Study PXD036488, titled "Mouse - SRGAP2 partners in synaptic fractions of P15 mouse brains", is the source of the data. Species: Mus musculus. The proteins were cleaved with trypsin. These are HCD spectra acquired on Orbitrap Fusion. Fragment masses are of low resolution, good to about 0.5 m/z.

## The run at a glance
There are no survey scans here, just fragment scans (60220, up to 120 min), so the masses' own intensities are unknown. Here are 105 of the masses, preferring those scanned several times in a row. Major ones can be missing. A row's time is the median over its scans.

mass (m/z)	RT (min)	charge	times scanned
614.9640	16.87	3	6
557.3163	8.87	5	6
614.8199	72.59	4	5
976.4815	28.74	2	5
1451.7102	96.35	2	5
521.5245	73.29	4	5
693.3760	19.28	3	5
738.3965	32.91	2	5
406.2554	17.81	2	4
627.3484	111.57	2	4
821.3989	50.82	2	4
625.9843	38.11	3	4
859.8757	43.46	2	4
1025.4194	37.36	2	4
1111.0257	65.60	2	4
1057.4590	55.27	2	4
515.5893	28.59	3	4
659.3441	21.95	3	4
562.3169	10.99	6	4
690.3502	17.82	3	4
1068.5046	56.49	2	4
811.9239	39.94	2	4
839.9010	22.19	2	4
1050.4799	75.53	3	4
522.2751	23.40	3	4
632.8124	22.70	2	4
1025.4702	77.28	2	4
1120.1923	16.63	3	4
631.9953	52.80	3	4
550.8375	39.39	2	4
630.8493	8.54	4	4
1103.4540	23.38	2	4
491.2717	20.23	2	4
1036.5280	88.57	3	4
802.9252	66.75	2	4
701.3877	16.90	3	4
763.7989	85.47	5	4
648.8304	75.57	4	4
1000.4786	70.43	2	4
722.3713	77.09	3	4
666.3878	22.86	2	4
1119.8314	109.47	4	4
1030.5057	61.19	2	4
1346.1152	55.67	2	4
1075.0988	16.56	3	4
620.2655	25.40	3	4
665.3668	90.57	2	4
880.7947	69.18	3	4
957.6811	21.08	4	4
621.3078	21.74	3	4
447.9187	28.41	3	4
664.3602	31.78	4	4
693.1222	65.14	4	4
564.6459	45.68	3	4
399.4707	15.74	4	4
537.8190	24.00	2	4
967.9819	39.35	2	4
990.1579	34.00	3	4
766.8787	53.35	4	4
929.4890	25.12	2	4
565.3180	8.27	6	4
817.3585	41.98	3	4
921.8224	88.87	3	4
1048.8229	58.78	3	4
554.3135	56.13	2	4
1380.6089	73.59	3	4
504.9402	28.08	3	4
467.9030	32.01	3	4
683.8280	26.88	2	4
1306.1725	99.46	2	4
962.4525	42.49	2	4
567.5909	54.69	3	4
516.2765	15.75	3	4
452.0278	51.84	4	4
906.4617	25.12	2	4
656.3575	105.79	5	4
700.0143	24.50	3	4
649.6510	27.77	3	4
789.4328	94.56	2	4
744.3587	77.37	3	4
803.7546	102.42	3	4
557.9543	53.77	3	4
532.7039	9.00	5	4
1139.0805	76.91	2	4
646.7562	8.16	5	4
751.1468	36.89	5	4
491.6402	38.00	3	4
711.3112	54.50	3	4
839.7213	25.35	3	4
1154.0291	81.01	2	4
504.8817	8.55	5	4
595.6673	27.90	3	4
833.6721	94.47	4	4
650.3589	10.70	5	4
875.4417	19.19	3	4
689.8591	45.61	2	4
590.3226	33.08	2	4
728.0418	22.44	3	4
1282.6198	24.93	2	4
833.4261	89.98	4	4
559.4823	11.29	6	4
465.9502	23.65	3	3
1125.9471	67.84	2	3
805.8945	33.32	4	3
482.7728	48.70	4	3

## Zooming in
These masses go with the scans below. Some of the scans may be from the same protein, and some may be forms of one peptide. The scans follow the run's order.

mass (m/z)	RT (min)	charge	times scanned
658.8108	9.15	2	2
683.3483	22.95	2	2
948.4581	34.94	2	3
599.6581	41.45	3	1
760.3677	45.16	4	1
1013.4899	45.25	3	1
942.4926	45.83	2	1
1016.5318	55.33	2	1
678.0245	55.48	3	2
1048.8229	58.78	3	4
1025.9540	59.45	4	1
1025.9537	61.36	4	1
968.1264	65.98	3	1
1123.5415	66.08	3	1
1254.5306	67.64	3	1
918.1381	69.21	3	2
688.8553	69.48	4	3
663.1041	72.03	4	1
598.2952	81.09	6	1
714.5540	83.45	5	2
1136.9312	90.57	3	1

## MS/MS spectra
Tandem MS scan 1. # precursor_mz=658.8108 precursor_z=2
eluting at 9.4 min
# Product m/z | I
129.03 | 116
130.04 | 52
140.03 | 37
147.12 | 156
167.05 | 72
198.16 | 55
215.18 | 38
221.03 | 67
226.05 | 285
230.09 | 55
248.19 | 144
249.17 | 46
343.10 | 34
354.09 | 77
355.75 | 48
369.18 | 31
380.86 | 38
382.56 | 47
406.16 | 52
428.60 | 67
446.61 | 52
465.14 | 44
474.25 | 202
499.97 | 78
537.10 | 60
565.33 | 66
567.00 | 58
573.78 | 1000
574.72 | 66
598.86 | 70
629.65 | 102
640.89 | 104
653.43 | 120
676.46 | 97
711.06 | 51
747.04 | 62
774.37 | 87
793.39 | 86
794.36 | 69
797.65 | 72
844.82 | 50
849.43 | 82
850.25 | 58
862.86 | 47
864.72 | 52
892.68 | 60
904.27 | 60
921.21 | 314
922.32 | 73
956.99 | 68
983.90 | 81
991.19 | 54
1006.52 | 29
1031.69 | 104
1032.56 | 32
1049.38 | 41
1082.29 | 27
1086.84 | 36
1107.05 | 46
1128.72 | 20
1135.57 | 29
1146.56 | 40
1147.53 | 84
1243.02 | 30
Fragment matches:
| m/z | ion |
|---|---|
| 147.12 | y(1) +K |
| 248.19 | y(2) +T |
| 474.25 | y(4) +PE |
| 793.39 | y(7) +CSE |
| 921.21 | y(8) +Q |
| 1049.38 | y(9) +Q |
| 1146.56 | y(10) +P |
| 573.78 | y(10) 2+ |
| 129.03 | y(1)-H2O |
| 230.09 | y(2)-H2O |
Interpretation: VAPQQCSEPETK (secure)
Protein: Rab-like protein 6 (Rabl6, Q5U3K5)

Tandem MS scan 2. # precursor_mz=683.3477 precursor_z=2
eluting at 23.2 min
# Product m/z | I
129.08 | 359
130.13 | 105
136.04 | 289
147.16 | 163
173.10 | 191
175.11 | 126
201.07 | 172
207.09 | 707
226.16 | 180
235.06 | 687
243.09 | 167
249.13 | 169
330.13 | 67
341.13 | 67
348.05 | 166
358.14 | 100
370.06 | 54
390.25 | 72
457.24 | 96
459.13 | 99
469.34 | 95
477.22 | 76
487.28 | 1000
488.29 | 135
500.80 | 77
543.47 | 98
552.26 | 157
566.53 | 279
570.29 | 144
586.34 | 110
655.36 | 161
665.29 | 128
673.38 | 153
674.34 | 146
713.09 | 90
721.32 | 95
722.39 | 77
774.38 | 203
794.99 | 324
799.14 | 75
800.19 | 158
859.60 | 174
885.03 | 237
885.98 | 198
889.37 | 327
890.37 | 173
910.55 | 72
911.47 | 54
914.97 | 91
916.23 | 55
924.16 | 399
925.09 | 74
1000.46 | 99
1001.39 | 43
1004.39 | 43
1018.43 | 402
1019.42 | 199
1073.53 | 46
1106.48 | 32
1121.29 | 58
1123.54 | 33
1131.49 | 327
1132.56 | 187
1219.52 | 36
Fragment matches:
| m/z | ion |
|---|---|
| 147.16 | y(1) +K |
| 390.25 | y(3) +KD |
| 487.28 | y(4) +P |
| 586.34 | y(5) +V |
| 673.38 | y(6) +S |
| 774.38 | y(7) +T |
| 889.37 | y(8) +D |
| 1018.43 | y(9) +E |
| 1131.49 | y(10) +L |
| 566.53 | y(10) 2+ |
| 235.06 | b(2) +SF |
| 348.05 | b(3) +L |
| 477.22 | b(4) +E |
| 1219.52 | b(11) |
| 129.08 | y(1)-H2O |
| 655.36 | y(6)-H2O |
| 1000.46 | y(9)-H2O |
| 500.80 | y(9)-H2O 2+ |
| 330.13 | b(3)-H2O |
| 459.13 | b(4)-H2O |
| 207.09 | a(2) |
| 665.29 | a(6) |
| 488.29 | y(4) iso1 |
| 890.37 | y(8) iso1 |
| 1019.42 | y(9) iso1 |
| 1132.56 | y(10) iso1 |
Interpretation: SFLEDTSVPKDK (secure)
Protein: Rab-like protein 6 (Rabl6, Q5U3K5)

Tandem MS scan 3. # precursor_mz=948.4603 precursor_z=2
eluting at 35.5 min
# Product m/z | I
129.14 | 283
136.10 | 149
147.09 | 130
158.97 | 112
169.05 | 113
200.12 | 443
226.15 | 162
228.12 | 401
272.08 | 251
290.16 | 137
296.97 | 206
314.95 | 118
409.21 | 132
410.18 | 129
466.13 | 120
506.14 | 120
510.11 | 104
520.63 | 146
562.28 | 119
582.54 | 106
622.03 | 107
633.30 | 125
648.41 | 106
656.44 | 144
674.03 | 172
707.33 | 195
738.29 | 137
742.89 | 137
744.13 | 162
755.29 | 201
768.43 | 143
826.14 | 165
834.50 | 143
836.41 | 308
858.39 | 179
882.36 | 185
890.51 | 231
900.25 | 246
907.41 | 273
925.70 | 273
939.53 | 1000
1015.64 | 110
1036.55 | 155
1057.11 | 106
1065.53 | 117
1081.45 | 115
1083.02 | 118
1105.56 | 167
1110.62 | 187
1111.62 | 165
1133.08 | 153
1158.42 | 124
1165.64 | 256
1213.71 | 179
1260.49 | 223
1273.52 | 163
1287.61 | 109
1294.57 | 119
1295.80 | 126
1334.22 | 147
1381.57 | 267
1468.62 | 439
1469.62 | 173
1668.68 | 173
Fragment matches:
| m/z | ion |
|---|---|
| 272.08 | y(2) +PR |
| 409.21 | y(3) +H |
| 466.13 | y(4) +G |
| 707.33 | y(7) +GLA |
| 836.41 | y(8) +E |
| 907.41 | y(9) +A |
| 1036.55 | y(10) +E |
| 1165.64 | y(11) +E |
| 1294.57 | y(12) +E |
| 1381.57 | y(13) +S |
| 1468.62 | y(14) +S |
| 1668.68 | y(16) +SL |
| 228.12 | b(2) +NI |
| 633.30 | y(6)-NH3 |
| 200.12 | a(2) |
| 939.53 | precursor-H2O 2+ |
Interpretation: NISLSSEEEAEGLAGHPR (secure)
Protein: Rab-like protein 6 (Rabl6, Q5U3K5)

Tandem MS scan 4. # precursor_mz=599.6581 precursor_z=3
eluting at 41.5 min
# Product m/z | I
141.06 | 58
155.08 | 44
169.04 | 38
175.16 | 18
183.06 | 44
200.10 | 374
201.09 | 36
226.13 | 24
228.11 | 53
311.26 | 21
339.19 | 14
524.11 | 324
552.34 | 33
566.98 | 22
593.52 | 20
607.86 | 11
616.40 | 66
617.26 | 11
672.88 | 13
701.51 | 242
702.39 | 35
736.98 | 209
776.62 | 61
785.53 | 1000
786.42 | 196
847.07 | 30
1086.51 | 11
Fragment matches:
| m/z | ion |
|---|---|
| 175.16 | y(1) +R |
| 552.34 | y(9) 2+ |
| 616.40 | y(10) 2+ +Q |
| 701.51 | y(12) 2+ +GL |
| 736.98 | y(13) 2+ +A |
| 785.53 | y(14) 2+ +P |
| 524.11 | y(14) 3+ |
| 228.11 | b(2) +NI |
| 776.62 | y(14)-H2O 2+ |
| 200.10 | a(2) |
Interpretation: NIPAGLQSMNQALQRR (probable)
Protein: Rab-like protein 6 (Rabl6, Q5U3K5)

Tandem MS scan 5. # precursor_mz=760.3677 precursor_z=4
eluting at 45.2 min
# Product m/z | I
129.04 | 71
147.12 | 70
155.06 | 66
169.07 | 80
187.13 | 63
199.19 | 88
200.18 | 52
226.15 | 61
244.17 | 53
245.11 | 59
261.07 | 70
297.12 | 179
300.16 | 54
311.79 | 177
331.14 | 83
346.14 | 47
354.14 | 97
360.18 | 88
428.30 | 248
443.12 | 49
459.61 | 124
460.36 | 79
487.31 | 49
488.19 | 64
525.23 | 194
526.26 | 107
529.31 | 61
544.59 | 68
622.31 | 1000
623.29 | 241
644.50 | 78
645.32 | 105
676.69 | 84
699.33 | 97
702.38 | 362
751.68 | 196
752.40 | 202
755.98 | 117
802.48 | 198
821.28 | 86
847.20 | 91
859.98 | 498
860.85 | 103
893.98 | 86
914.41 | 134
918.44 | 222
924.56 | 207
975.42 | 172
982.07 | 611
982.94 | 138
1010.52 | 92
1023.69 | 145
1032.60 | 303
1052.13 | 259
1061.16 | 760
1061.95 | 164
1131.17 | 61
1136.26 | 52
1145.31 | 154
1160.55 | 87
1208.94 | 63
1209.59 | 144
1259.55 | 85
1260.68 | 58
Fragment matches:
| m/z | ion |
|---|---|
| 147.12 | y(1) +K |
| 331.14 | y(3) +PS |
| 428.30 | y(4) +P |
| 525.23 | y(5) +P |
| 622.31 | y(6) +P |
| 311.79 | y(6) 2+ |
| 821.28 | y(8) +AQ |
| 918.44 | y(9) +P |
| 459.61 | y(9) 2+ |
| 975.42 | y(10) +G |
| 488.19 | y(10) 2+ |
| 487.31 | b(8) 2+ |
| 645.32 | b(11) 2+ +DLS |
| 702.38 | b(12) 2+ +D |
| 802.48 | b(14) 2+ +VT |
| 859.98 | b(15) 2+ +D |
| 924.56 | b(16) 2+ +E |
| 982.07 | b(17) 2+ +D |
| 1032.60 | b(18) 2+ +T |
| 1061.16 | b(19) 2+ +G |
| 1145.31 | b(21) 2+ +PA |
| 1208.94 | b(22) 2+ +Q |
| 129.04 | y(1)-H2O |
| 1052.13 | b(19)-H2O 2+ |
| 755.98 | precursor-H2O 4+ |
| 623.29 | y(6) iso1 |
Interpretation: MGRFPVREDLSDVTDEDTGPAQPPPPSK (secure)
Protein: Rab-like protein 6 (Rabl6, Q5U3K5)

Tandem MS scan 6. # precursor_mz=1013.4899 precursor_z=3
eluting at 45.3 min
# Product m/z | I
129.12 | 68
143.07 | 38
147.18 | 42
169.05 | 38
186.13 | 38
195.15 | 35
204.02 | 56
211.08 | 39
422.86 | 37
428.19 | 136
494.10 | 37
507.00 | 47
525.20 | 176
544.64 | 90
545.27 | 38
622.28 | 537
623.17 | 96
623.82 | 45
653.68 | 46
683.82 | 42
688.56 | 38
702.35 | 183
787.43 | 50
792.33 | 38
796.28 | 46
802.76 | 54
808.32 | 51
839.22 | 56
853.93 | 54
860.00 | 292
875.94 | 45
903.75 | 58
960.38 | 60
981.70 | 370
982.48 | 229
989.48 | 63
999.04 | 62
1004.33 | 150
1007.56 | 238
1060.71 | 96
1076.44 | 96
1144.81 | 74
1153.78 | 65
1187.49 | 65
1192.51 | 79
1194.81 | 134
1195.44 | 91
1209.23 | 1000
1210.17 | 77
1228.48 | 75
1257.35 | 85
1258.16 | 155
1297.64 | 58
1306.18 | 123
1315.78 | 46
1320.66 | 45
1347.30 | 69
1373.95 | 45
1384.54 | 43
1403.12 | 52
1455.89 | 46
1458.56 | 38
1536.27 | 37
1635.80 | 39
Same neutral mass as scan 5, in a different charge state and at about the same time. The peaks in common include scan 5's b(12) 2+, b(15) 2+, b(17) 2+, b(22) 2+, y(1), y(4), y(5) and y(6).
Fragment matches:
| m/z | ion |
|---|---|
| 147.18 | y(1) +K |
| 428.19 | y(4) +PPS |
| 525.20 | y(5) +P |
| 622.28 | y(6) +P |
| 1076.44 | y(11) |
| 1320.66 | y(13) +ED |
| 1635.80 | y(16) +VTD |
| 875.94 | y(17) 2+ +D |
| 422.86 | b(7) 2+ |
| 544.64 | b(9) 2+ +ED |
| 702.35 | b(12) 2+ +LSD |
| 860.00 | b(15) 2+ +VTD |
| 981.70 | b(17) 2+ +ED |
| 1209.23 | b(22) 2+ |
| 1257.35 | b(23) 2+ +P |
| 1306.18 | b(24) 2+ +P |
| 1403.12 | b(26) 2+ +PP |
| 129.12 | y(1)-H2O |
| 1007.56 | precursor-H2O 3+ |
| 623.17 | y(6) iso1 |
Interpretation: MGRFPVREDLSDVTDEDTGPAQPPPPSK (secure)
Protein: Rab-like protein 6 (Rabl6, Q5U3K5)

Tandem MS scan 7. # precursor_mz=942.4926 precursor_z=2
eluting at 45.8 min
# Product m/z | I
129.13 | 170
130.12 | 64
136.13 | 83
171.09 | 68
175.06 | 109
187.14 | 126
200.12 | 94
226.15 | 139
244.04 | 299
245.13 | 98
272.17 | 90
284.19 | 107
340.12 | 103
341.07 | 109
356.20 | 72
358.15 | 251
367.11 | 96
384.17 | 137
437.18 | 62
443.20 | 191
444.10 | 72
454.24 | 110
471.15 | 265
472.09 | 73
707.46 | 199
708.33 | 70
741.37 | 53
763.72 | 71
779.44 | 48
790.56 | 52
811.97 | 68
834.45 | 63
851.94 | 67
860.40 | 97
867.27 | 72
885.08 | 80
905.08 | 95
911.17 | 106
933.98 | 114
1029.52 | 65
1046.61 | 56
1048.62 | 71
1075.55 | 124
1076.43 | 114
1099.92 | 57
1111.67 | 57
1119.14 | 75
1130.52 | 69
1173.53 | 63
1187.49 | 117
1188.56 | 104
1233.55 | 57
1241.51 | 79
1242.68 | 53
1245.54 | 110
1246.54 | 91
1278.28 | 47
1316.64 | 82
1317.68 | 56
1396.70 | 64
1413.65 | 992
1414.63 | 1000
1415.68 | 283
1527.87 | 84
Fragment matches:
| m/z | ion |
|---|---|
| 175.06 | y(1) +R |
| 860.40 | y(7) |
| 1075.55 | y(9) +QS |
| 1188.56 | y(10) +L |
| 1245.54 | y(11) +G |
| 1316.64 | y(12) +A |
| 1413.65 | y(13) +P |
| 707.46 | y(13) 2+ |
| 885.08 | y(16) 2+ +KNI |
| 244.04 | b(2) +DK |
| 358.15 | b(3) +N |
| 471.15 | b(4) +I |
| 1396.70 | y(13)-NH3 |
| 811.97 | y(15)-H2O 2+ |
| 226.15 | b(2)-H2O |
| 340.12 | b(3)-H2O |
| 341.07 | b(3)-NH3 |
| 454.24 | b(4)-NH3 |
| 443.20 | a(4) |
| 1241.51 | a(12) |
| 472.09 | b(4) iso1 |
| 1246.54 | y(11) iso1 |
| 1317.68 | y(12) iso1 |
| 1414.63 | y(13) iso1 |
Interpretation: DKNIPAGLQSMNQALQR (secure)
Protein: Rab-like protein 6 (Rabl6, Q5U3K5)

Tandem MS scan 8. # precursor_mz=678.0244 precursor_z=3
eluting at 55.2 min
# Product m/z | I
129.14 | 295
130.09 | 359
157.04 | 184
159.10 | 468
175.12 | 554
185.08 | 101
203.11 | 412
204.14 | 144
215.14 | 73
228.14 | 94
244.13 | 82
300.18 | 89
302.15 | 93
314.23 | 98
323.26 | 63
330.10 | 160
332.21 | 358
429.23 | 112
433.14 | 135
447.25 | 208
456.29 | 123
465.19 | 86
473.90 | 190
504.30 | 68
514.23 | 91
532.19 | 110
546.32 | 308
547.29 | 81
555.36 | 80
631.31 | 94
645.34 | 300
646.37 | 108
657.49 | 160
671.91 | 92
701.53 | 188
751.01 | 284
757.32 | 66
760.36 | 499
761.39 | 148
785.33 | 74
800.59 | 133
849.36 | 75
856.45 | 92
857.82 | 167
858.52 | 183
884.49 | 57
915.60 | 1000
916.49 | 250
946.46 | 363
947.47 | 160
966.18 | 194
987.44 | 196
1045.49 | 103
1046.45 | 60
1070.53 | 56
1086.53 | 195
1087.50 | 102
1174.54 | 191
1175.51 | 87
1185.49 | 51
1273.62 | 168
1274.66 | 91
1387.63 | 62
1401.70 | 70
Fragment matches:
| m/z | ion |
|---|---|
| 204.14 | y(2) +GK |
| 332.21 | y(3) +K |
| 447.25 | y(4) +D |
| 546.32 | y(5) +V |
| 645.34 | y(6) +V |
| 323.26 | y(6) 2+ |
| 760.36 | y(7) +D |
| 946.46 | y(8) +W |
| 473.90 | y(8) 2+ |
| 1045.49 | y(9) +V |
| 1174.54 | y(10) +E |
| 1273.62 | y(11) +V |
| 1401.70 | y(12) +K |
| 701.53 | y(12) 2+ |
| 751.01 | y(13) 2+ +V |
| 800.59 | y(14) 2+ +V |
| 857.82 | y(15) 2+ +D |
| 915.60 | y(16) 2+ +D |
| 966.18 | y(17) 2+ +T |
| 203.11 | b(2) +TT |
| 433.14 | b(4) +DD |
| 532.19 | b(5) +V |
| 631.31 | b(6) +V |
| 987.44 | b(9) +KVE |
| 1086.53 | b(10) +V |
| 1387.63 | b(12) +WD |
| 129.14 | y(1)-H2O |
| 130.09 | y(1)-NH3 |
| 429.23 | y(4)-H2O |
| 215.14 | y(4)-H2O 2+ |
| 185.08 | b(2)-H2O |
| 300.18 | b(3)-H2O |
| 175.12 | a(2) |
| 504.30 | a(5) |
| 314.23 | y(3)-H2O or y(6)-H2O 2+ |
| 514.23 | b(5)-H2O or y(9)-H2O 2+ |
| 159.10 | imm. W |
| 547.29 | y(5) iso1 |
| 646.37 | y(6) iso1 |
| 761.39 | y(7) iso1 |
| 947.47 | y(8) iso1 |
| 1046.45 | y(9) iso1 |
| 1087.50 | b(10) iso1 |
| 1175.51 | y(10) iso1 |
| 1274.66 | y(11) iso1 |
Interpretation: TTDDVVKVEVWDVVDKGK (secure)
Protein: Rab-like protein 6 (Rabl6, Q5U3K5)

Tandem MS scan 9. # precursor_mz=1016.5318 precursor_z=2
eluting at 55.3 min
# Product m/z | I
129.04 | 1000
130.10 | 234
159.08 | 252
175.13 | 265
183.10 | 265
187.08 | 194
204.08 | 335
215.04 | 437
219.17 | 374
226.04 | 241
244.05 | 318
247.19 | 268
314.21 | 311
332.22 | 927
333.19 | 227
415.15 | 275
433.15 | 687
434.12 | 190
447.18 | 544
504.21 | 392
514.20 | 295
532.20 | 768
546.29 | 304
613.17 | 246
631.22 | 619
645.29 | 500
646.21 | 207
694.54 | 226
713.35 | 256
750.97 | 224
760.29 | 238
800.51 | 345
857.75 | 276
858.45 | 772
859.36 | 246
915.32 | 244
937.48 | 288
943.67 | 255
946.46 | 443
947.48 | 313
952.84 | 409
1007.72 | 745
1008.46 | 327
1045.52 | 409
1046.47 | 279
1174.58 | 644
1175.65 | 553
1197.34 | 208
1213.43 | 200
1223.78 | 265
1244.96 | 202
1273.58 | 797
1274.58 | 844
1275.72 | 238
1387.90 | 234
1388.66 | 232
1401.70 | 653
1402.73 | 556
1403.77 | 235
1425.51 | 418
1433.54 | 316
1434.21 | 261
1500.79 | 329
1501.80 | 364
Same neutral mass as scan 8, in a different charge state and at about the same time. Recurring here: scan 8's y(7), y(8), y(9), y(10), y(11), y(12), y(13) 2+ and y(14) 2+.
Fragment matches:
| m/z | ion |
|---|---|
| 204.08 | y(2) +GK |
| 332.22 | y(3) +K |
| 447.18 | y(4) +D |
| 546.29 | y(5) +V |
| 645.29 | y(6) +V |
| 760.29 | y(7) +D |
| 946.46 | y(8) +W |
| 1045.52 | y(9) +V |
| 1174.58 | y(10) +E |
| 1273.58 | y(11) +V |
| 1401.70 | y(12) +K |
| 1500.79 | y(13) +V |
| 750.97 | y(13) 2+ |
| 800.51 | y(14) 2+ +V |
| 433.15 | b(4) |
| 532.20 | b(5) +V |
| 631.22 | b(6) +V |
| 858.45 | b(8) +KV |
| 694.54 | b(12) 2+ |
| 943.67 | b(17) 2+ |
| 129.04 | y(1)-H2O |
| 187.08 | y(2)-NH3 |
| 314.21 | y(3)-H2O |
| 415.15 | b(4)-H2O |
| 514.20 | b(5)-H2O |
| 613.17 | b(6)-H2O |
| 175.13 | a(2) |
| 504.21 | a(5) |
| 915.32 | y(16) 2+ or b(16) 2+ |
| 1007.72 | precursor-H2O 2+ |
| 1008.46 | precursor-NH3 2+ |
| 159.08 | imm. W |
| 434.12 | b(4) iso1 |
| 646.21 | y(6) iso1 |
| 859.36 | b(8) iso1 |
| 947.48 | y(8) iso1 |
| 1046.47 | y(9) iso1 |
| 1175.65 | y(10) iso1 |
| 1402.73 | y(12) iso1 |
| 1501.80 | y(13) iso1 |
Interpretation: TTDDVVKVEVWDVVDKGK (secure)
Protein: Rab-like protein 6 (Rabl6, Q5U3K5)

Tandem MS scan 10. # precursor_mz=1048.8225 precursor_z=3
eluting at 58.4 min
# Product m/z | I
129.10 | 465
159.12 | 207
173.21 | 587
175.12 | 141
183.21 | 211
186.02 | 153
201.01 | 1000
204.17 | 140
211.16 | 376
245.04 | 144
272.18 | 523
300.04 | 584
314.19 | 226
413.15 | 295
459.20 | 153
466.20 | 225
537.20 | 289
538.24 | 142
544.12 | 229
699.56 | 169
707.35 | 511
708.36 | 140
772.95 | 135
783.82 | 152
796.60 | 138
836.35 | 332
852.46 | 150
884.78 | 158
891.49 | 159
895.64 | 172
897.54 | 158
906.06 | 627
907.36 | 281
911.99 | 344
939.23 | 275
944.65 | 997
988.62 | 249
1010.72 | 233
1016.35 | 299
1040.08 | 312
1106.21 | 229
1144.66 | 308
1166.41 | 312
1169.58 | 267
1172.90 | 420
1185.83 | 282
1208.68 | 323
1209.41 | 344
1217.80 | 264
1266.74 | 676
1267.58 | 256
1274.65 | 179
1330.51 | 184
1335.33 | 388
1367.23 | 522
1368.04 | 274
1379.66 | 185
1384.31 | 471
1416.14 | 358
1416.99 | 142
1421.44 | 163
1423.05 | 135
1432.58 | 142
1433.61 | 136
Fragment matches:
| m/z | ion |
|---|---|
| 175.12 | y(1) +R |
| 272.18 | y(2) +P |
| 466.20 | y(4) +GH |
| 537.20 | y(5) +A |
| 707.35 | y(7) +GL |
| 836.35 | y(8) +E |
| 907.36 | y(9) +A |
| 988.62 | y(18) 2+ |
| 1144.66 | y(21) 2+ +PSK |
| 1266.74 | y(23) 2+ +PM[Oxidation] |
| 1416.14 | y(26) 2+ +PSD |
| 944.65 | y(26) 3+ |
| 201.01 | b(2) +SL |
| 314.19 | b(3) +L |
| 1169.58 | b(11) |
| 1379.66 | b(13)-NH3 |
| 1106.21 | b(21)-H3PO4 2+ |
| 911.99 | y(25) 3+ or y(26)-H3PO4 3+ |
| 1217.80 | y(23)-H3PO4 2+ or y(22) 2+ |
| 1367.23 | y(26)-H3PO4 2+ or y(25) 2+ |
| 1016.35 | precursor-H3PO4 3+ |
| 708.36 | y(7) iso1 |
Interpretation: SLLPSDPM[Oxidation]PSKNISLSS[Phospho]EEEAEGLAGHPR (outside chance); alternatively SLLPSDPM[Oxidation]PSKNISLS[Phospho]SEEEAEGLAGHPR (outside chance); alternatively SLLPSDPM[Oxidation]PSKNIS[Phospho]LSSEEEAEGLAGHPR (outside chance); alternatively SLLPSDPM[Oxidation]PS[Phospho]KNISLSSEEEAEGLAGHPR (outside chance)
Protein: Rab-like protein 6 (Rabl6, Q5U3K5)

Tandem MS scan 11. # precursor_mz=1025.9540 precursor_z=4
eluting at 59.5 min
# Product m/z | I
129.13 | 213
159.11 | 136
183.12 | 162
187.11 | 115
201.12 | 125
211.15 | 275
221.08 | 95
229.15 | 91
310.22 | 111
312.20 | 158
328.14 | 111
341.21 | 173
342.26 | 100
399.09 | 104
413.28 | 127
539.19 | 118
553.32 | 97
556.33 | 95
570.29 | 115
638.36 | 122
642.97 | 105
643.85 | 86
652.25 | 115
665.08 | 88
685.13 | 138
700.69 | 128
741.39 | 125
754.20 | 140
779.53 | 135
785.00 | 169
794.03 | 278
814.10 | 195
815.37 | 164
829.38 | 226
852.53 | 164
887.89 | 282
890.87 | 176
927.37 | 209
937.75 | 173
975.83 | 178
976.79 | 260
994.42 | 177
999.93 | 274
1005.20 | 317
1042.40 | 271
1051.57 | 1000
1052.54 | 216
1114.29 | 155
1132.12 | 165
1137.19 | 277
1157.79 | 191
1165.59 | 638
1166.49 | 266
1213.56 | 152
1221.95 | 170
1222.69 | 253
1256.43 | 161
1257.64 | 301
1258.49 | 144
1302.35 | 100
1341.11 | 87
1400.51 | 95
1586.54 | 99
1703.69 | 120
Fragment matches:
| m/z | ion |
|---|---|
| 341.21 | y(3) +HGK |
| 570.29 | y(5) +QT |
| 685.13 | y(6) +D |
| 814.10 | y(7) +E |
| 927.37 | y(8) +I |
| 1042.40 | y(9) +D |
| 1256.43 | y(11) +DV |
| 1703.69 | y(15) |
| 852.53 | y(15) 2+ |
| 887.89 | y(16) 2+ +A |
| 1051.57 | y(19) 2+ +PMV |
| 1137.19 | y(21) 2+ +GN |
| 1165.59 | y(22) 2+ +G |
| 1221.95 | y(23) 2+ +L |
| 1257.64 | y(24) 2+ +A |
| 413.28 | b(5) |
| 638.36 | b(7) +PQ |
| 1400.51 | b(14) |
| 700.69 | b(14) 2+ |
| 1586.54 | b(16) +GE |
| 794.03 | b(16) 2+ |
| 829.38 | b(17) 2+ +A |
| 999.93 | b(21) 2+ |
| 1114.29 | b(23) 2+ +PM |
| 187.11 | y(2)-NH3 |
| 328.14 | a(4) |
| 129.13 | a(2) or y(1)-H2O |
Interpretation: VGAKGPQQDSDSDDGEALGGNPMVAGFQDDVDIEDQTHGK picked at isotope +1 (favoured); alternatively VGAKGPQQDSDSDDGEALGGN[Deamidated]PMVAGFQDDVDIEDQTHGK (outside chance)
Protein: Rab-like protein 6 (Rabl6, Q5U3K5)

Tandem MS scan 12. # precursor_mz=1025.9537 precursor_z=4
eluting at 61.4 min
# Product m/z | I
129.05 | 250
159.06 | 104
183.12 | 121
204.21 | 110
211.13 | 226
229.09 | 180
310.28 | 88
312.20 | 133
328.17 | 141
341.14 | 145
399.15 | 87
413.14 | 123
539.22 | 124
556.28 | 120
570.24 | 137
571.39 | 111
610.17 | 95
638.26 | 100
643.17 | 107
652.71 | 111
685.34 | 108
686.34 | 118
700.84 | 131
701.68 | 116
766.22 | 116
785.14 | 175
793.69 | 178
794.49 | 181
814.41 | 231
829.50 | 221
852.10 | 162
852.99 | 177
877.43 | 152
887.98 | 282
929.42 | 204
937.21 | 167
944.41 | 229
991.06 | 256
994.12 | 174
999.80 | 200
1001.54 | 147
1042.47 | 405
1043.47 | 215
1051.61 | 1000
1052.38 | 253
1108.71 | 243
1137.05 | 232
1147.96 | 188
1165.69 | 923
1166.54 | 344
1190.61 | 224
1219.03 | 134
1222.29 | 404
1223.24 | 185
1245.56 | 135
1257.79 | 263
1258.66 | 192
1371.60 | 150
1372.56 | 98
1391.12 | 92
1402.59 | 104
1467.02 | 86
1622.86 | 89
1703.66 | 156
Fragment matches:
| m/z | ion |
|---|---|
| 204.21 | y(2) +GK |
| 341.14 | y(3) +H |
| 570.24 | y(5) +QT |
| 685.34 | y(6) +D |
| 814.41 | y(7) +E |
| 1042.47 | y(9) +DI |
| 1371.60 | y(12) +DDV |
| 686.34 | y(12) 2+ |
| 1703.66 | y(15) +GFQ |
| 887.98 | y(16) 2+ +A |
| 1051.61 | y(19) 2+ +PMV |
| 1108.71 | y(20) 2+ +N |
| 1137.05 | y(21) 2+ +G |
| 1165.69 | y(22) 2+ +G |
| 1222.29 | y(23) 2+ +L |
| 1257.79 | y(24) 2+ +A |
| 413.14 | b(5) |
| 638.26 | b(7) +PQ |
| 766.22 | b(8) +Q |
| 700.84 | b(14) 2+ |
| 829.50 | b(17) 2+ +GEA |
| 999.80 | b(21) 2+ |
| 991.06 | b(21)-H2O 2+ |
| 129.05 | a(2) or y(1)-H2O |
| 1043.47 | y(9) iso1 |
| 1372.56 | y(12) iso1 |
Interpretation: VGAKGPQQDSDSDDGEALGGNPMVAGFQDDVDIEDQTHGK picked at isotope +1 (uncertain); alternatively VGAKGPQQDSDSDDGEALGGN[Deamidated]PMVAGFQDDVDIEDQTHGK (outside chance)
Protein: Rab-like protein 6 (Rabl6, Q5U3K5), if the peptide is right

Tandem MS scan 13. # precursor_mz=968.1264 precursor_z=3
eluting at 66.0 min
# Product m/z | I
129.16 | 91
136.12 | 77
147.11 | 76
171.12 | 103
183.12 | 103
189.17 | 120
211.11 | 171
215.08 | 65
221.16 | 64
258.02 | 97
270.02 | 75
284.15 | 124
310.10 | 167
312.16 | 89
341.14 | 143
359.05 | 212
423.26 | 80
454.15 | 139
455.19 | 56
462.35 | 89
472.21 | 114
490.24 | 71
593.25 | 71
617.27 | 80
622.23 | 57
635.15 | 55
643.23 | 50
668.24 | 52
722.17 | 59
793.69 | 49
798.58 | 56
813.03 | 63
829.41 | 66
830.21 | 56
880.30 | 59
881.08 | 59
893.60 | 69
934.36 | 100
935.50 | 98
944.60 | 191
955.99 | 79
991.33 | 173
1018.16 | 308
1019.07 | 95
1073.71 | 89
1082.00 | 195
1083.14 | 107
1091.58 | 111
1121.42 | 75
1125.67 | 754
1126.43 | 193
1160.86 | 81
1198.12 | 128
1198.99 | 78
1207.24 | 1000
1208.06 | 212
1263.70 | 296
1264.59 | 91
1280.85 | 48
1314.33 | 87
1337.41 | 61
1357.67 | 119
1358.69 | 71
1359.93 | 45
Fragment matches:
| m/z | ion |
|---|---|
| 147.11 | y(1) +K |
| 310.10 | y(2) +Y |
| 423.26 | y(3) +L |
| 593.25 | y(5) +GI |
| 880.30 | y(15) 2+ |
| 944.60 | y(16) 2+ +Q |
| 1018.16 | y(17) 2+ +F |
| 1125.67 | y(19) 2+ +SQ |
| 1207.24 | y(20) 2+ +Y |
| 1263.70 | y(21) 2+ +L |
| 1314.33 | y(22) 2+ +T |
| 1357.67 | y(23) 2+ +S |
| 189.17 | b(2) +ST |
| 490.24 | b(5) +STL |
| 129.16 | y(1)-H2O |
| 1198.12 | y(20)-H2O 2+ |
| 171.12 | b(2)-H2O |
| 258.02 | b(3)-H2O |
| 359.05 | b(4)-H2O |
| 472.21 | b(5)-H2O |
| 462.35 | a(5) |
| 1082.00 | y(18) 2+ or b(19)-H2O 2+ |
| 136.12 | imm. Y |
Interpretation: STSTLYSQFQTAESENRSYEGILYK (secure)
Protein: Myotubularin-related protein 5 (Sbf1, Q6ZPE2)

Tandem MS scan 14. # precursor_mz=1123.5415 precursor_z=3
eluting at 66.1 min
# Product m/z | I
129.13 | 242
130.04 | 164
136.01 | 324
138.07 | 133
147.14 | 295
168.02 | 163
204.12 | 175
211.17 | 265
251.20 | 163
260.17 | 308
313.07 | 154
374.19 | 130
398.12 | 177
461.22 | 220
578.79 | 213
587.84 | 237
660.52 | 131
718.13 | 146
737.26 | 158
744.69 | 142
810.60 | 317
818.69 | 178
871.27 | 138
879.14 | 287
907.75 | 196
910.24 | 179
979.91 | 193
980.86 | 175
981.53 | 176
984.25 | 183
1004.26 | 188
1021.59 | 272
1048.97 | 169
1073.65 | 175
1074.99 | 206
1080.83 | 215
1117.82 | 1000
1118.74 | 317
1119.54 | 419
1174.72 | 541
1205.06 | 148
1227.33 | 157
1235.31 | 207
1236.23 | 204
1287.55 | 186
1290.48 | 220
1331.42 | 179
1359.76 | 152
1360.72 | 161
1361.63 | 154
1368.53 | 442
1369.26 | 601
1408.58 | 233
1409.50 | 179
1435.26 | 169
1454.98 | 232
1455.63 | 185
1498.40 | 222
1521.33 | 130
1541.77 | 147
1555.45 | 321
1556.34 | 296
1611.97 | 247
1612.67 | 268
Fragment matches:
| m/z | ion |
|---|---|
| 147.14 | y(1) +K |
| 260.17 | y(2) +L |
| 374.19 | y(3) +N |
| 461.22 | y(4) +S |
| 1021.59 | y(9) |
| 810.60 | y(14) 2+ |
| 1287.55 | y(22) 2+ |
| 1368.53 | y(23) 2+ +Y |
| 587.84 | b(9) 2+ |
| 1408.58 | b(11) +YA |
| 1174.72 | b(19) 2+ |
| 1454.98 | b(24) 2+ |
| 1498.40 | b(25) 2+ +S |
| 1555.45 | b(26) 2+ +N |
| 1611.97 | b(27) 2+ +L |
| 1074.99 | b(27) 3+ |
| 1359.76 | y(23)-H2O 2+ |
| 129.13 | a(1) |
| 1117.82 | precursor-H2O 3+ |
| 136.01 | imm. Y |
| 1409.50 | b(11) iso1 |
Interpretation: RTPMFYNYTYAPEDTEVLRPYSNVSNLK (secure)
Protein: Myotubularin-related protein 5 (Sbf1, Q6ZPE2)

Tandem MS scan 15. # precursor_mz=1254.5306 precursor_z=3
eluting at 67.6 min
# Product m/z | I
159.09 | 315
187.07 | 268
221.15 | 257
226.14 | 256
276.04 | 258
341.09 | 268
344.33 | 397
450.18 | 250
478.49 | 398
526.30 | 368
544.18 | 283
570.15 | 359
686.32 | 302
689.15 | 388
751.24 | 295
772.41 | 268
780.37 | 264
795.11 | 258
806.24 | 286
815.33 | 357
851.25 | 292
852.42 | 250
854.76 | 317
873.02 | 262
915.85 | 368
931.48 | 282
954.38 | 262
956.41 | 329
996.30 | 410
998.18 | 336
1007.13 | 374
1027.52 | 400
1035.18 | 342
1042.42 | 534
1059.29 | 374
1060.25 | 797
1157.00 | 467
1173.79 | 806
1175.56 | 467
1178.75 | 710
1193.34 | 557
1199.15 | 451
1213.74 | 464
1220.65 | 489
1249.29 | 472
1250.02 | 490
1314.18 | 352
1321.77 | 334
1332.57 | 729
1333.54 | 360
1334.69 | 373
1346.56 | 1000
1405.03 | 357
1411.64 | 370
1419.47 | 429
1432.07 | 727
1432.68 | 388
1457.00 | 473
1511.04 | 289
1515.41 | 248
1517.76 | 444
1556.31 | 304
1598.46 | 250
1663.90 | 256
Fragment matches:
| m/z | ion |
|---|---|
| 341.09 | y(3) +HGK |
| 570.15 | y(5) +QT |
| 1042.42 | y(9) |
| 686.32 | y(12) 2+ +DDV |
| 1059.29 | y(19) 2+ |
| 1173.79 | y(22) 2+ +GGN |
| 526.30 | b(5) |
| 815.33 | b(8) +SDS |
| 187.07 | y(2)-NH3 |
Interpretation: GPQQDSDSDDGEALGGNPM[Oxidation]VAGFQDDVDIEDQTHGK picked at isotope +1 (favoured); alternatively GPQQDSDSDDGEALGGN[Deamidated]PM[Oxidation]VAGFQDDVDIEDQTHGK (outside chance)
Protein: Rab-like protein 6 (Rabl6, Q5U3K5)

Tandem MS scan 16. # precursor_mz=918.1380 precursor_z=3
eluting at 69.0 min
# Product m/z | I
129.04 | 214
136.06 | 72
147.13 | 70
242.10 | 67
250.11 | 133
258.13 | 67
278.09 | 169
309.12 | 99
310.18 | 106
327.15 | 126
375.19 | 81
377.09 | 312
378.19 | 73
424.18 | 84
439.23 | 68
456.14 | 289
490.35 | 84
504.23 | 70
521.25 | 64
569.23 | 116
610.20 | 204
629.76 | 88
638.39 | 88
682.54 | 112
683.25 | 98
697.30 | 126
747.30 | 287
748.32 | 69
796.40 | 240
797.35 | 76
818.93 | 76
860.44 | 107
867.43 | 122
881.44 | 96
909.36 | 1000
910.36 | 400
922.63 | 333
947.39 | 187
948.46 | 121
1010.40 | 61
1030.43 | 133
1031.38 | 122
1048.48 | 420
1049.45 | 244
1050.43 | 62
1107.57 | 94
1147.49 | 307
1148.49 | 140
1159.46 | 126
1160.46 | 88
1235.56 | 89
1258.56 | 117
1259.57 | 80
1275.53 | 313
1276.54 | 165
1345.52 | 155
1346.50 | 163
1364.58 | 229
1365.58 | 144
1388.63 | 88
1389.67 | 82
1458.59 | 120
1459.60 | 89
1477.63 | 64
Fragment matches:
| m/z | ion |
|---|---|
| 147.13 | y(1) +K |
| 310.18 | y(2) +Y |
| 424.18 | y(3) +N |
| 610.20 | y(4) +W |
| 747.30 | y(5) +H |
| 860.44 | y(6) +I |
| 947.39 | y(7) +S |
| 1048.48 | y(8) +T |
| 1147.49 | y(9) +V |
| 1275.53 | y(10) +Q |
| 638.39 | y(10) 2+ |
| 1388.63 | y(11) +I |
| 922.63 | y(15) 2+ |
| 375.19 | b(3) +KFV |
| 504.23 | b(4) +E |
| 796.40 | b(6) +EY |
| 909.36 | b(7) +I |
| 1107.57 | b(9) +PT |
| 1235.56 | b(10) +Q |
| 1364.58 | b(11) +E |
| 683.25 | b(11) 2+ |
| 1477.63 | b(12) +I |
| 129.04 | y(1)-H2O |
| 1030.43 | y(8)-H2O |
| 1258.56 | y(10)-NH3 |
| 258.13 | b(2)-H2O |
| 136.06 | imm. Y |
| 748.32 | y(5) iso1 |
| 797.35 | b(6) iso1 |
| 910.36 | b(7) iso1 |
| 948.46 | y(7) iso1 |
| 1049.45 | y(8) iso1 |
| 1148.49 | y(9) iso1 |
| 1259.57 | y(10)-NH3 iso1 |
| 1276.54 | y(10) iso1 |
| 1365.58 | b(11) iso1 |
| 1389.67 | y(11) iso1 |
Interpretation: KFVEEYIPTQEIQVTSIHWNYK (secure)
Protein: Rab-like protein 6 (Rabl6, Q5U3K5)

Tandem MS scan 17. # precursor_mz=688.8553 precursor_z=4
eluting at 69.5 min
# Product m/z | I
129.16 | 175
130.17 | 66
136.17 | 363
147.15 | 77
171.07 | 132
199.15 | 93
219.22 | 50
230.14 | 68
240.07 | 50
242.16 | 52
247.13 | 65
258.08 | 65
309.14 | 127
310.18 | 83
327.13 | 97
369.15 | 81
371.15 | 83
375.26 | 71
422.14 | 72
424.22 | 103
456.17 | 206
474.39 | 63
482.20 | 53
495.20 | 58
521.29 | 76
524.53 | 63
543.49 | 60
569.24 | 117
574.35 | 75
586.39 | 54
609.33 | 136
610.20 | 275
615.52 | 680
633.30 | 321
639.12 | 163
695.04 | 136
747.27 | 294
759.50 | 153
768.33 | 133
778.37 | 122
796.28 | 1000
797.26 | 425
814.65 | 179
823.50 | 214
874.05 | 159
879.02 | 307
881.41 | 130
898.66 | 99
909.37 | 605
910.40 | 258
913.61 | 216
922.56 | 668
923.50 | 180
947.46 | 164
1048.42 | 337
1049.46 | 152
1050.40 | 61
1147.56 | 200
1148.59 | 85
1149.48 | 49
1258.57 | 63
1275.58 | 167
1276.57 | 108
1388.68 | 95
The same neutral mass as scan 16, in a different charge state. The peaks in common include that scan's y(4), y(5), y(7), y(8), y(9), y(10), y(11) and y(15) 2+.
Fragment matches:
| m/z | ion |
|---|---|
| 147.15 | y(1) +K |
| 424.22 | y(3) +NY |
| 610.20 | y(4) +W |
| 747.27 | y(5) +H |
| 947.46 | y(7) +SI |
| 474.39 | y(7) 2+ |
| 1048.42 | y(8) +T |
| 1147.56 | y(9) +V |
| 574.35 | y(9) 2+ |
| 1275.58 | y(10) +Q |
| 1388.68 | y(11) +I |
| 695.04 | y(11) 2+ |
| 759.50 | y(12) 2+ +E |
| 823.50 | y(13) 2+ +Q |
| 874.05 | y(14) 2+ +T |
| 922.56 | y(15) 2+ +P |
| 615.52 | y(15) 3+ |
| 375.26 | b(3) +KFV |
| 633.30 | b(5) +EE |
| 796.28 | b(6) +Y |
| 909.37 | b(7) +I |
| 1258.57 | y(10)-NH3 |
| 913.61 | y(15)-H2O 2+ |
| 258.08 | b(2)-H2O |
| 778.37 | b(6)-H2O |
| 768.33 | a(6) |
| 881.41 | a(7) |
| 136.17 | imm. Y |
| 797.26 | b(6) iso1 |
| 910.40 | b(7) iso1 |
| 1049.46 | y(8) iso1 |
| 1148.59 | y(9) iso1 |
| 1276.57 | y(10) iso1 |
Interpretation: KFVEEYIPTQEIQVTSIHWNYK (secure)
Protein: Rab-like protein 6 (Rabl6, Q5U3K5)

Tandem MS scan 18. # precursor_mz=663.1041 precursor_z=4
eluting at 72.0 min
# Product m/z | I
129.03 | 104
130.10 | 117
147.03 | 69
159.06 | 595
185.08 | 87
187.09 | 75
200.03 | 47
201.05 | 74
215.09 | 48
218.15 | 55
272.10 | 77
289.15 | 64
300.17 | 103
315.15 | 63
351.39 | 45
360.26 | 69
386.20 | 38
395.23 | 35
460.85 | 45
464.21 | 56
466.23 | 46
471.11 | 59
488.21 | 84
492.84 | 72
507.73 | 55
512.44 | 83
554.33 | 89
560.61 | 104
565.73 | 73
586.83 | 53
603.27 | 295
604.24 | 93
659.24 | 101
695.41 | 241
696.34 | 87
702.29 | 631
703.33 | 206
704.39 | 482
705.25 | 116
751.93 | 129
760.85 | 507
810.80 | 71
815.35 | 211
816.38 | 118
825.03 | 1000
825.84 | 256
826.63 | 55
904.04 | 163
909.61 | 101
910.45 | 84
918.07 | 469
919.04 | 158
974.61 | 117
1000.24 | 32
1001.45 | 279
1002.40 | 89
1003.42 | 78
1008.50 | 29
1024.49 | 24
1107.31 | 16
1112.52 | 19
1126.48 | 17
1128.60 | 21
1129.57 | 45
Fragment matches:
| m/z | ion |
|---|---|
| 147.03 | y(1) +K |
| 218.15 | y(2) +A |
| 289.15 | y(3) +A |
| 360.26 | y(4) +A |
| 488.21 | y(5) +Q |
| 603.27 | y(6) +D |
| 702.29 | y(7) +V |
| 815.35 | y(8) +I |
| 1001.45 | y(9) +W |
| 1129.57 | y(10) +Q |
| 395.23 | b(3) +THR |
| 560.61 | b(9) 2+ |
| 704.39 | b(12) 2+ +EGT |
| 760.85 | b(13) 2+ +I |
| 825.03 | b(14) 2+ +Q |
| 918.07 | b(15) 2+ +W |
| 974.61 | b(16) 2+ +I |
| 129.03 | y(1)-H2O |
| 130.10 | y(1)-NH3 |
| 200.03 | y(2)-H2O |
| 201.05 | y(2)-NH3 |
| 272.10 | y(3)-NH3 |
| 471.11 | y(5)-NH3 |
| 695.41 | b(12)-H2O 2+ |
| 751.93 | b(13)-H2O 2+ |
| 159.06 | imm. W |
| 604.24 | y(6) iso1 |
| 703.33 | y(7) iso1 |
| 816.38 | y(8) iso1 |
| 1002.40 | y(9) iso1 |
Interpretation: THRPFPRLDEGTIQWIVDQAAAK (secure)
Protein: Myotubularin-related protein 5 (Sbf1, Q6ZPE2)

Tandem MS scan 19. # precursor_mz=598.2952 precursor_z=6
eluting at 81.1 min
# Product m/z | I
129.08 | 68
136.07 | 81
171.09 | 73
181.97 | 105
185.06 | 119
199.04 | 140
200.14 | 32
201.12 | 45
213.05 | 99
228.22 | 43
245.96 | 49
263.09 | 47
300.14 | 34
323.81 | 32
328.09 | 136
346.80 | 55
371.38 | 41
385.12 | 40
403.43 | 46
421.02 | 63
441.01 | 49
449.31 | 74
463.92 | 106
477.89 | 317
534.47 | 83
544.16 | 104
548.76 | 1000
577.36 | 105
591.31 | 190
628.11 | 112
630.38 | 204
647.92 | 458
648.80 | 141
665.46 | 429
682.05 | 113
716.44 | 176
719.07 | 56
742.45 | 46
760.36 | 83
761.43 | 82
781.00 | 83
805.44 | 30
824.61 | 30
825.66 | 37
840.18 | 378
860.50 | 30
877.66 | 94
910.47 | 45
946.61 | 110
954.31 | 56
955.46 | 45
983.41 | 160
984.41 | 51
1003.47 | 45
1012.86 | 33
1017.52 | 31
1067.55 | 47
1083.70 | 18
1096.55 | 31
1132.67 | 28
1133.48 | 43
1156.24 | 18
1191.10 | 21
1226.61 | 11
Fragment matches:
| m/z | ion |
|---|---|
| 910.47 | y(8) |
| 591.31 | y(10) 2+ +DR |
| 647.92 | y(11) 2+ +L |
| 781.00 | y(13) 2+ +EH |
| 840.18 | y(21) 3+ |
| 263.09 | b(2) +DM[Oxidation] |
| 449.31 | b(4) +GE |
| 742.45 | b(6) +HR |
| 954.31 | b(8) +VI |
| 477.89 | b(8) 2+ |
| 1067.55 | b(9) +L |
| 534.47 | b(9) 2+ |
| 716.44 | y(6) or y(12) 2+ |
| 136.07 | imm. Y |
Interpretation: DM[Oxidation]GEHRVILPDDVRDFIEHLDRPPGSSYFR (secure)
Protein: Rab-like protein 6 (Rabl6, Q5U3K5)

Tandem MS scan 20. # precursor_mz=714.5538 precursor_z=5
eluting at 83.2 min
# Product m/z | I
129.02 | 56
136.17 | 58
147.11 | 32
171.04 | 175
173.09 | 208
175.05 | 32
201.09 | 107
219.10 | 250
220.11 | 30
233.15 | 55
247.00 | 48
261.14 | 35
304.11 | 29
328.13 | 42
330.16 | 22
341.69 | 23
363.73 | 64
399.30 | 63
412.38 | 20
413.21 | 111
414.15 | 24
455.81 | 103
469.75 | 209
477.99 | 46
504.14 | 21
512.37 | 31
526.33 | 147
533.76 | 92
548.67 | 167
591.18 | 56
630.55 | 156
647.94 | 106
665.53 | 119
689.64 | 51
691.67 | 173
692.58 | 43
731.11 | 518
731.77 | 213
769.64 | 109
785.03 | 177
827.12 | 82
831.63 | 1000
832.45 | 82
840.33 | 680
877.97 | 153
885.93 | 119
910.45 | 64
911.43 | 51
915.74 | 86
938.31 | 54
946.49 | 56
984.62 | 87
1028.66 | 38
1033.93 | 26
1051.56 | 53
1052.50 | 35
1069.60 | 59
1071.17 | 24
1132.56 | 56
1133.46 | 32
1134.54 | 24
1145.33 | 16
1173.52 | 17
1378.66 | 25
Relative to scan 19, the neutral mass is about 15.99 Da lighter. The peaks in common include that scan's y(8), y(11) 2+ and y(21) 3+. Moved by the same mass, divided by the ion's charge: scan 19's b(2) to 247.00, b(8) to 938.31, b(8) 2+ to 469.75, b(9) to 1051.56, b(9) 2+ to 526.33.
Fragment matches:
| m/z | ion |
|---|---|
| 175.05 | y(1) +R |
| 330.16 | y(5) 2+ |
| 910.45 | y(8) +PPG |
| 455.81 | y(8) 2+ |
| 533.76 | y(9) 2+ +R |
| 647.94 | y(11) 2+ +LD |
| 731.11 | y(18) 3+ |
| 769.64 | y(19) 3+ +D |
| 840.33 | y(21) 3+ +PD |
| 877.97 | y(22) 3+ +L |
| 915.74 | y(23) 3+ +I |
| 247.00 | b(2) +DM |
| 304.11 | b(3) +G |
| 363.73 | b(6) 2+ +EHR |
| 413.21 | b(7) 2+ +V |
| 938.31 | b(8) +I |
| 469.75 | b(8) 2+ |
| 1051.56 | b(9) +L |
| 526.33 | b(9) 2+ |
| 1069.60 | b(18) 2+ |
| 219.10 | a(2) |
| 136.17 | imm. Y |
| 1052.50 | b(9) iso1 |
Interpretation: DMGEHRVILPDDVRDFIEHLDRPPGSSYFR (secure)
Protein: Rab-like protein 6 (Rabl6, Q5U3K5)

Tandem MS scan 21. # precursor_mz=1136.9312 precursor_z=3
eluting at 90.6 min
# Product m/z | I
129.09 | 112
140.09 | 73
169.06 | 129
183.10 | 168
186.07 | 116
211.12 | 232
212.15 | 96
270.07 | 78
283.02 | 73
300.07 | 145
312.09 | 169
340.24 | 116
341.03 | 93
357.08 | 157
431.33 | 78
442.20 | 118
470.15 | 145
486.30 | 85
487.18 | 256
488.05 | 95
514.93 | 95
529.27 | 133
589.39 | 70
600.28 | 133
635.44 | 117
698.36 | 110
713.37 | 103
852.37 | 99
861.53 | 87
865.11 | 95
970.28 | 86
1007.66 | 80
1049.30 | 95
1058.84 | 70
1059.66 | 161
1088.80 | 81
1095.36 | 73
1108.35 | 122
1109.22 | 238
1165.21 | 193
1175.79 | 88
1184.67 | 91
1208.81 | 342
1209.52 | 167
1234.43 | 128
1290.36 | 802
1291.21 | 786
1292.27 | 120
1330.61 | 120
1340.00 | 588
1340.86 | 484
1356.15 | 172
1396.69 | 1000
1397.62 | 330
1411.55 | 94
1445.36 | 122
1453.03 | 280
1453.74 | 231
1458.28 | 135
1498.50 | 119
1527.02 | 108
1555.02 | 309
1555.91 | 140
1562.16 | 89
Fragment matches:
| m/z | ion |
|---|---|
| 529.27 | y(4) |
| 514.93 | y(8) 2+ |
| 635.44 | y(10) 2+ +IK |
| 1059.66 | y(17) 2+ |
| 1109.22 | y(18) 2+ +V |
| 1208.81 | y(20) 2+ +SL |
| 1290.36 | y(21) 2+ +Y |
| 1340.00 | y(22) 2+ +V |
| 1396.69 | y(23) 2+ +L |
| 1453.03 | y(24) 2+ +I |
| 1527.02 | y(25) 2+ +F |
| 1555.02 | y(26) 2+ +G |
| 300.07 | b(3) +NGQ |
| 357.08 | b(4) +G |
| 270.07 | y(2)-H2O |
| 865.11 | y(14)-H2O 2+ |
| 283.02 | b(3)-NH3 |
| 486.30 | b(5)-H2O |
| 487.18 | b(5)-NH3 |
| 600.28 | b(6)-NH3 |
| 713.37 | b(7)-NH3 |
| 589.39 | a(6) |
| 488.05 | b(5)-NH3 iso1 |
Interpretation: NGQGFILVYSLVN[Deamidated]QQSFQDIKPMRDQIIR (outside chance); alternatively NGQGFILVYSLVNQQSFQ[Deamidated]DIKPMRDQIIR (outside chance); alternatively NGQGFILVYSLVNQ[Deamidated]QSFQDIKPMRDQIIR (outside chance); alternatively NGQGFILVYSLVNQQ[Deamidated]SFQDIKPMRDQIIR (outside chance)
Protein: Ras-related protein Rap-2b (Rap2b, P61226) (or a close relative), if the peptide is right

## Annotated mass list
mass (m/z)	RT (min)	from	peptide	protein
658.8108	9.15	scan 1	VAPQQCSEPETK	Rabl6
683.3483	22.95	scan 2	SFLEDTSVPKDK	Rabl6
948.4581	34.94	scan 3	NISLSSEEEAEGLAGHPR	Rabl6
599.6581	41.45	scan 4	NIPAGLQSMNQALQRR	Rabl6
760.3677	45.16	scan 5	MGRFPVREDLSDVTDEDTGPAQPPPPSK	Rabl6
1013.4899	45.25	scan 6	MGRFPVREDLSDVTDEDTGPAQPPPPSK	Rabl6
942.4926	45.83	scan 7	DKNIPAGLQSMNQALQR	Rabl6
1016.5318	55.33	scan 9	TTDDVVKVEVWDVVDKGK	Rabl6
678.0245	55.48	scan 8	TTDDVVKVEVWDVVDKGK	Rabl6
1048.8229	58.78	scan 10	SLLPSDPM[Oxidation]PSKNISLSS[Phospho]EEEAEGLAGHPR (site uncertain)	Rabl6
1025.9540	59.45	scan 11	VGAKGPQQDSDSDDGEALGGNPMVAGFQDDVDIEDQTHGK picked at isotope +1 (uncertain)	Rabl6
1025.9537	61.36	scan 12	VGAKGPQQDSDSDDGEALGGNPMVAGFQDDVDIEDQTHGK picked at isotope +1 (uncertain)	Rabl6, if the peptide is right
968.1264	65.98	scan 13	STSTLYSQFQTAESENRSYEGILYK	Sbf1
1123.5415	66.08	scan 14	RTPMFYNYTYAPEDTEVLRPYSNVSNLK	Sbf1
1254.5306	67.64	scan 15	GPQQDSDSDDGEALGGNPM[Oxidation]VAGFQDDVDIEDQTHGK picked at isotope +1 (modification uncertain)	Rabl6
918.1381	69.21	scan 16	KFVEEYIPTQEIQVTSIHWNYK	Rabl6
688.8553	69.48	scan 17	KFVEEYIPTQEIQVTSIHWNYK	Rabl6
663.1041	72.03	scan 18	THRPFPRLDEGTIQWIVDQAAAK	Sbf1
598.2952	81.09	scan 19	DM[Oxidation]GEHRVILPDDVRDFIEHLDRPPGSSYFR	Rabl6
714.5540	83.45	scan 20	DMGEHRVILPDDVRDFIEHLDRPPGSSYFR	Rabl6
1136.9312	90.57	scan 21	NGQGFILVYSLVN[Deamidated]QQSFQDIKPMRDQIIR (only a guess)	Rap2b (or a close relative), if the peptide is right

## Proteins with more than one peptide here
- Scans 1, 2, 3, 4, 5, 6, 7, 8, 9, 10, 11, 15, 16, 17, 19 and 20: 12 peptides of Rab-like protein 6 (Rabl6, Q5U3K5). These scans cover residues 18-35, 67-106, 179-208, 414-425, 427-507 and 584-611 of its 725 residues. Scan 12 may belong here too.
- Scans 13, 14 and 18: 3 peptides of Myotubularin-related protein 5 (Sbf1, Q6ZPE2). These scans cover residues 501-523, 1563-1590 and 1746-1770 of its 1867 residues.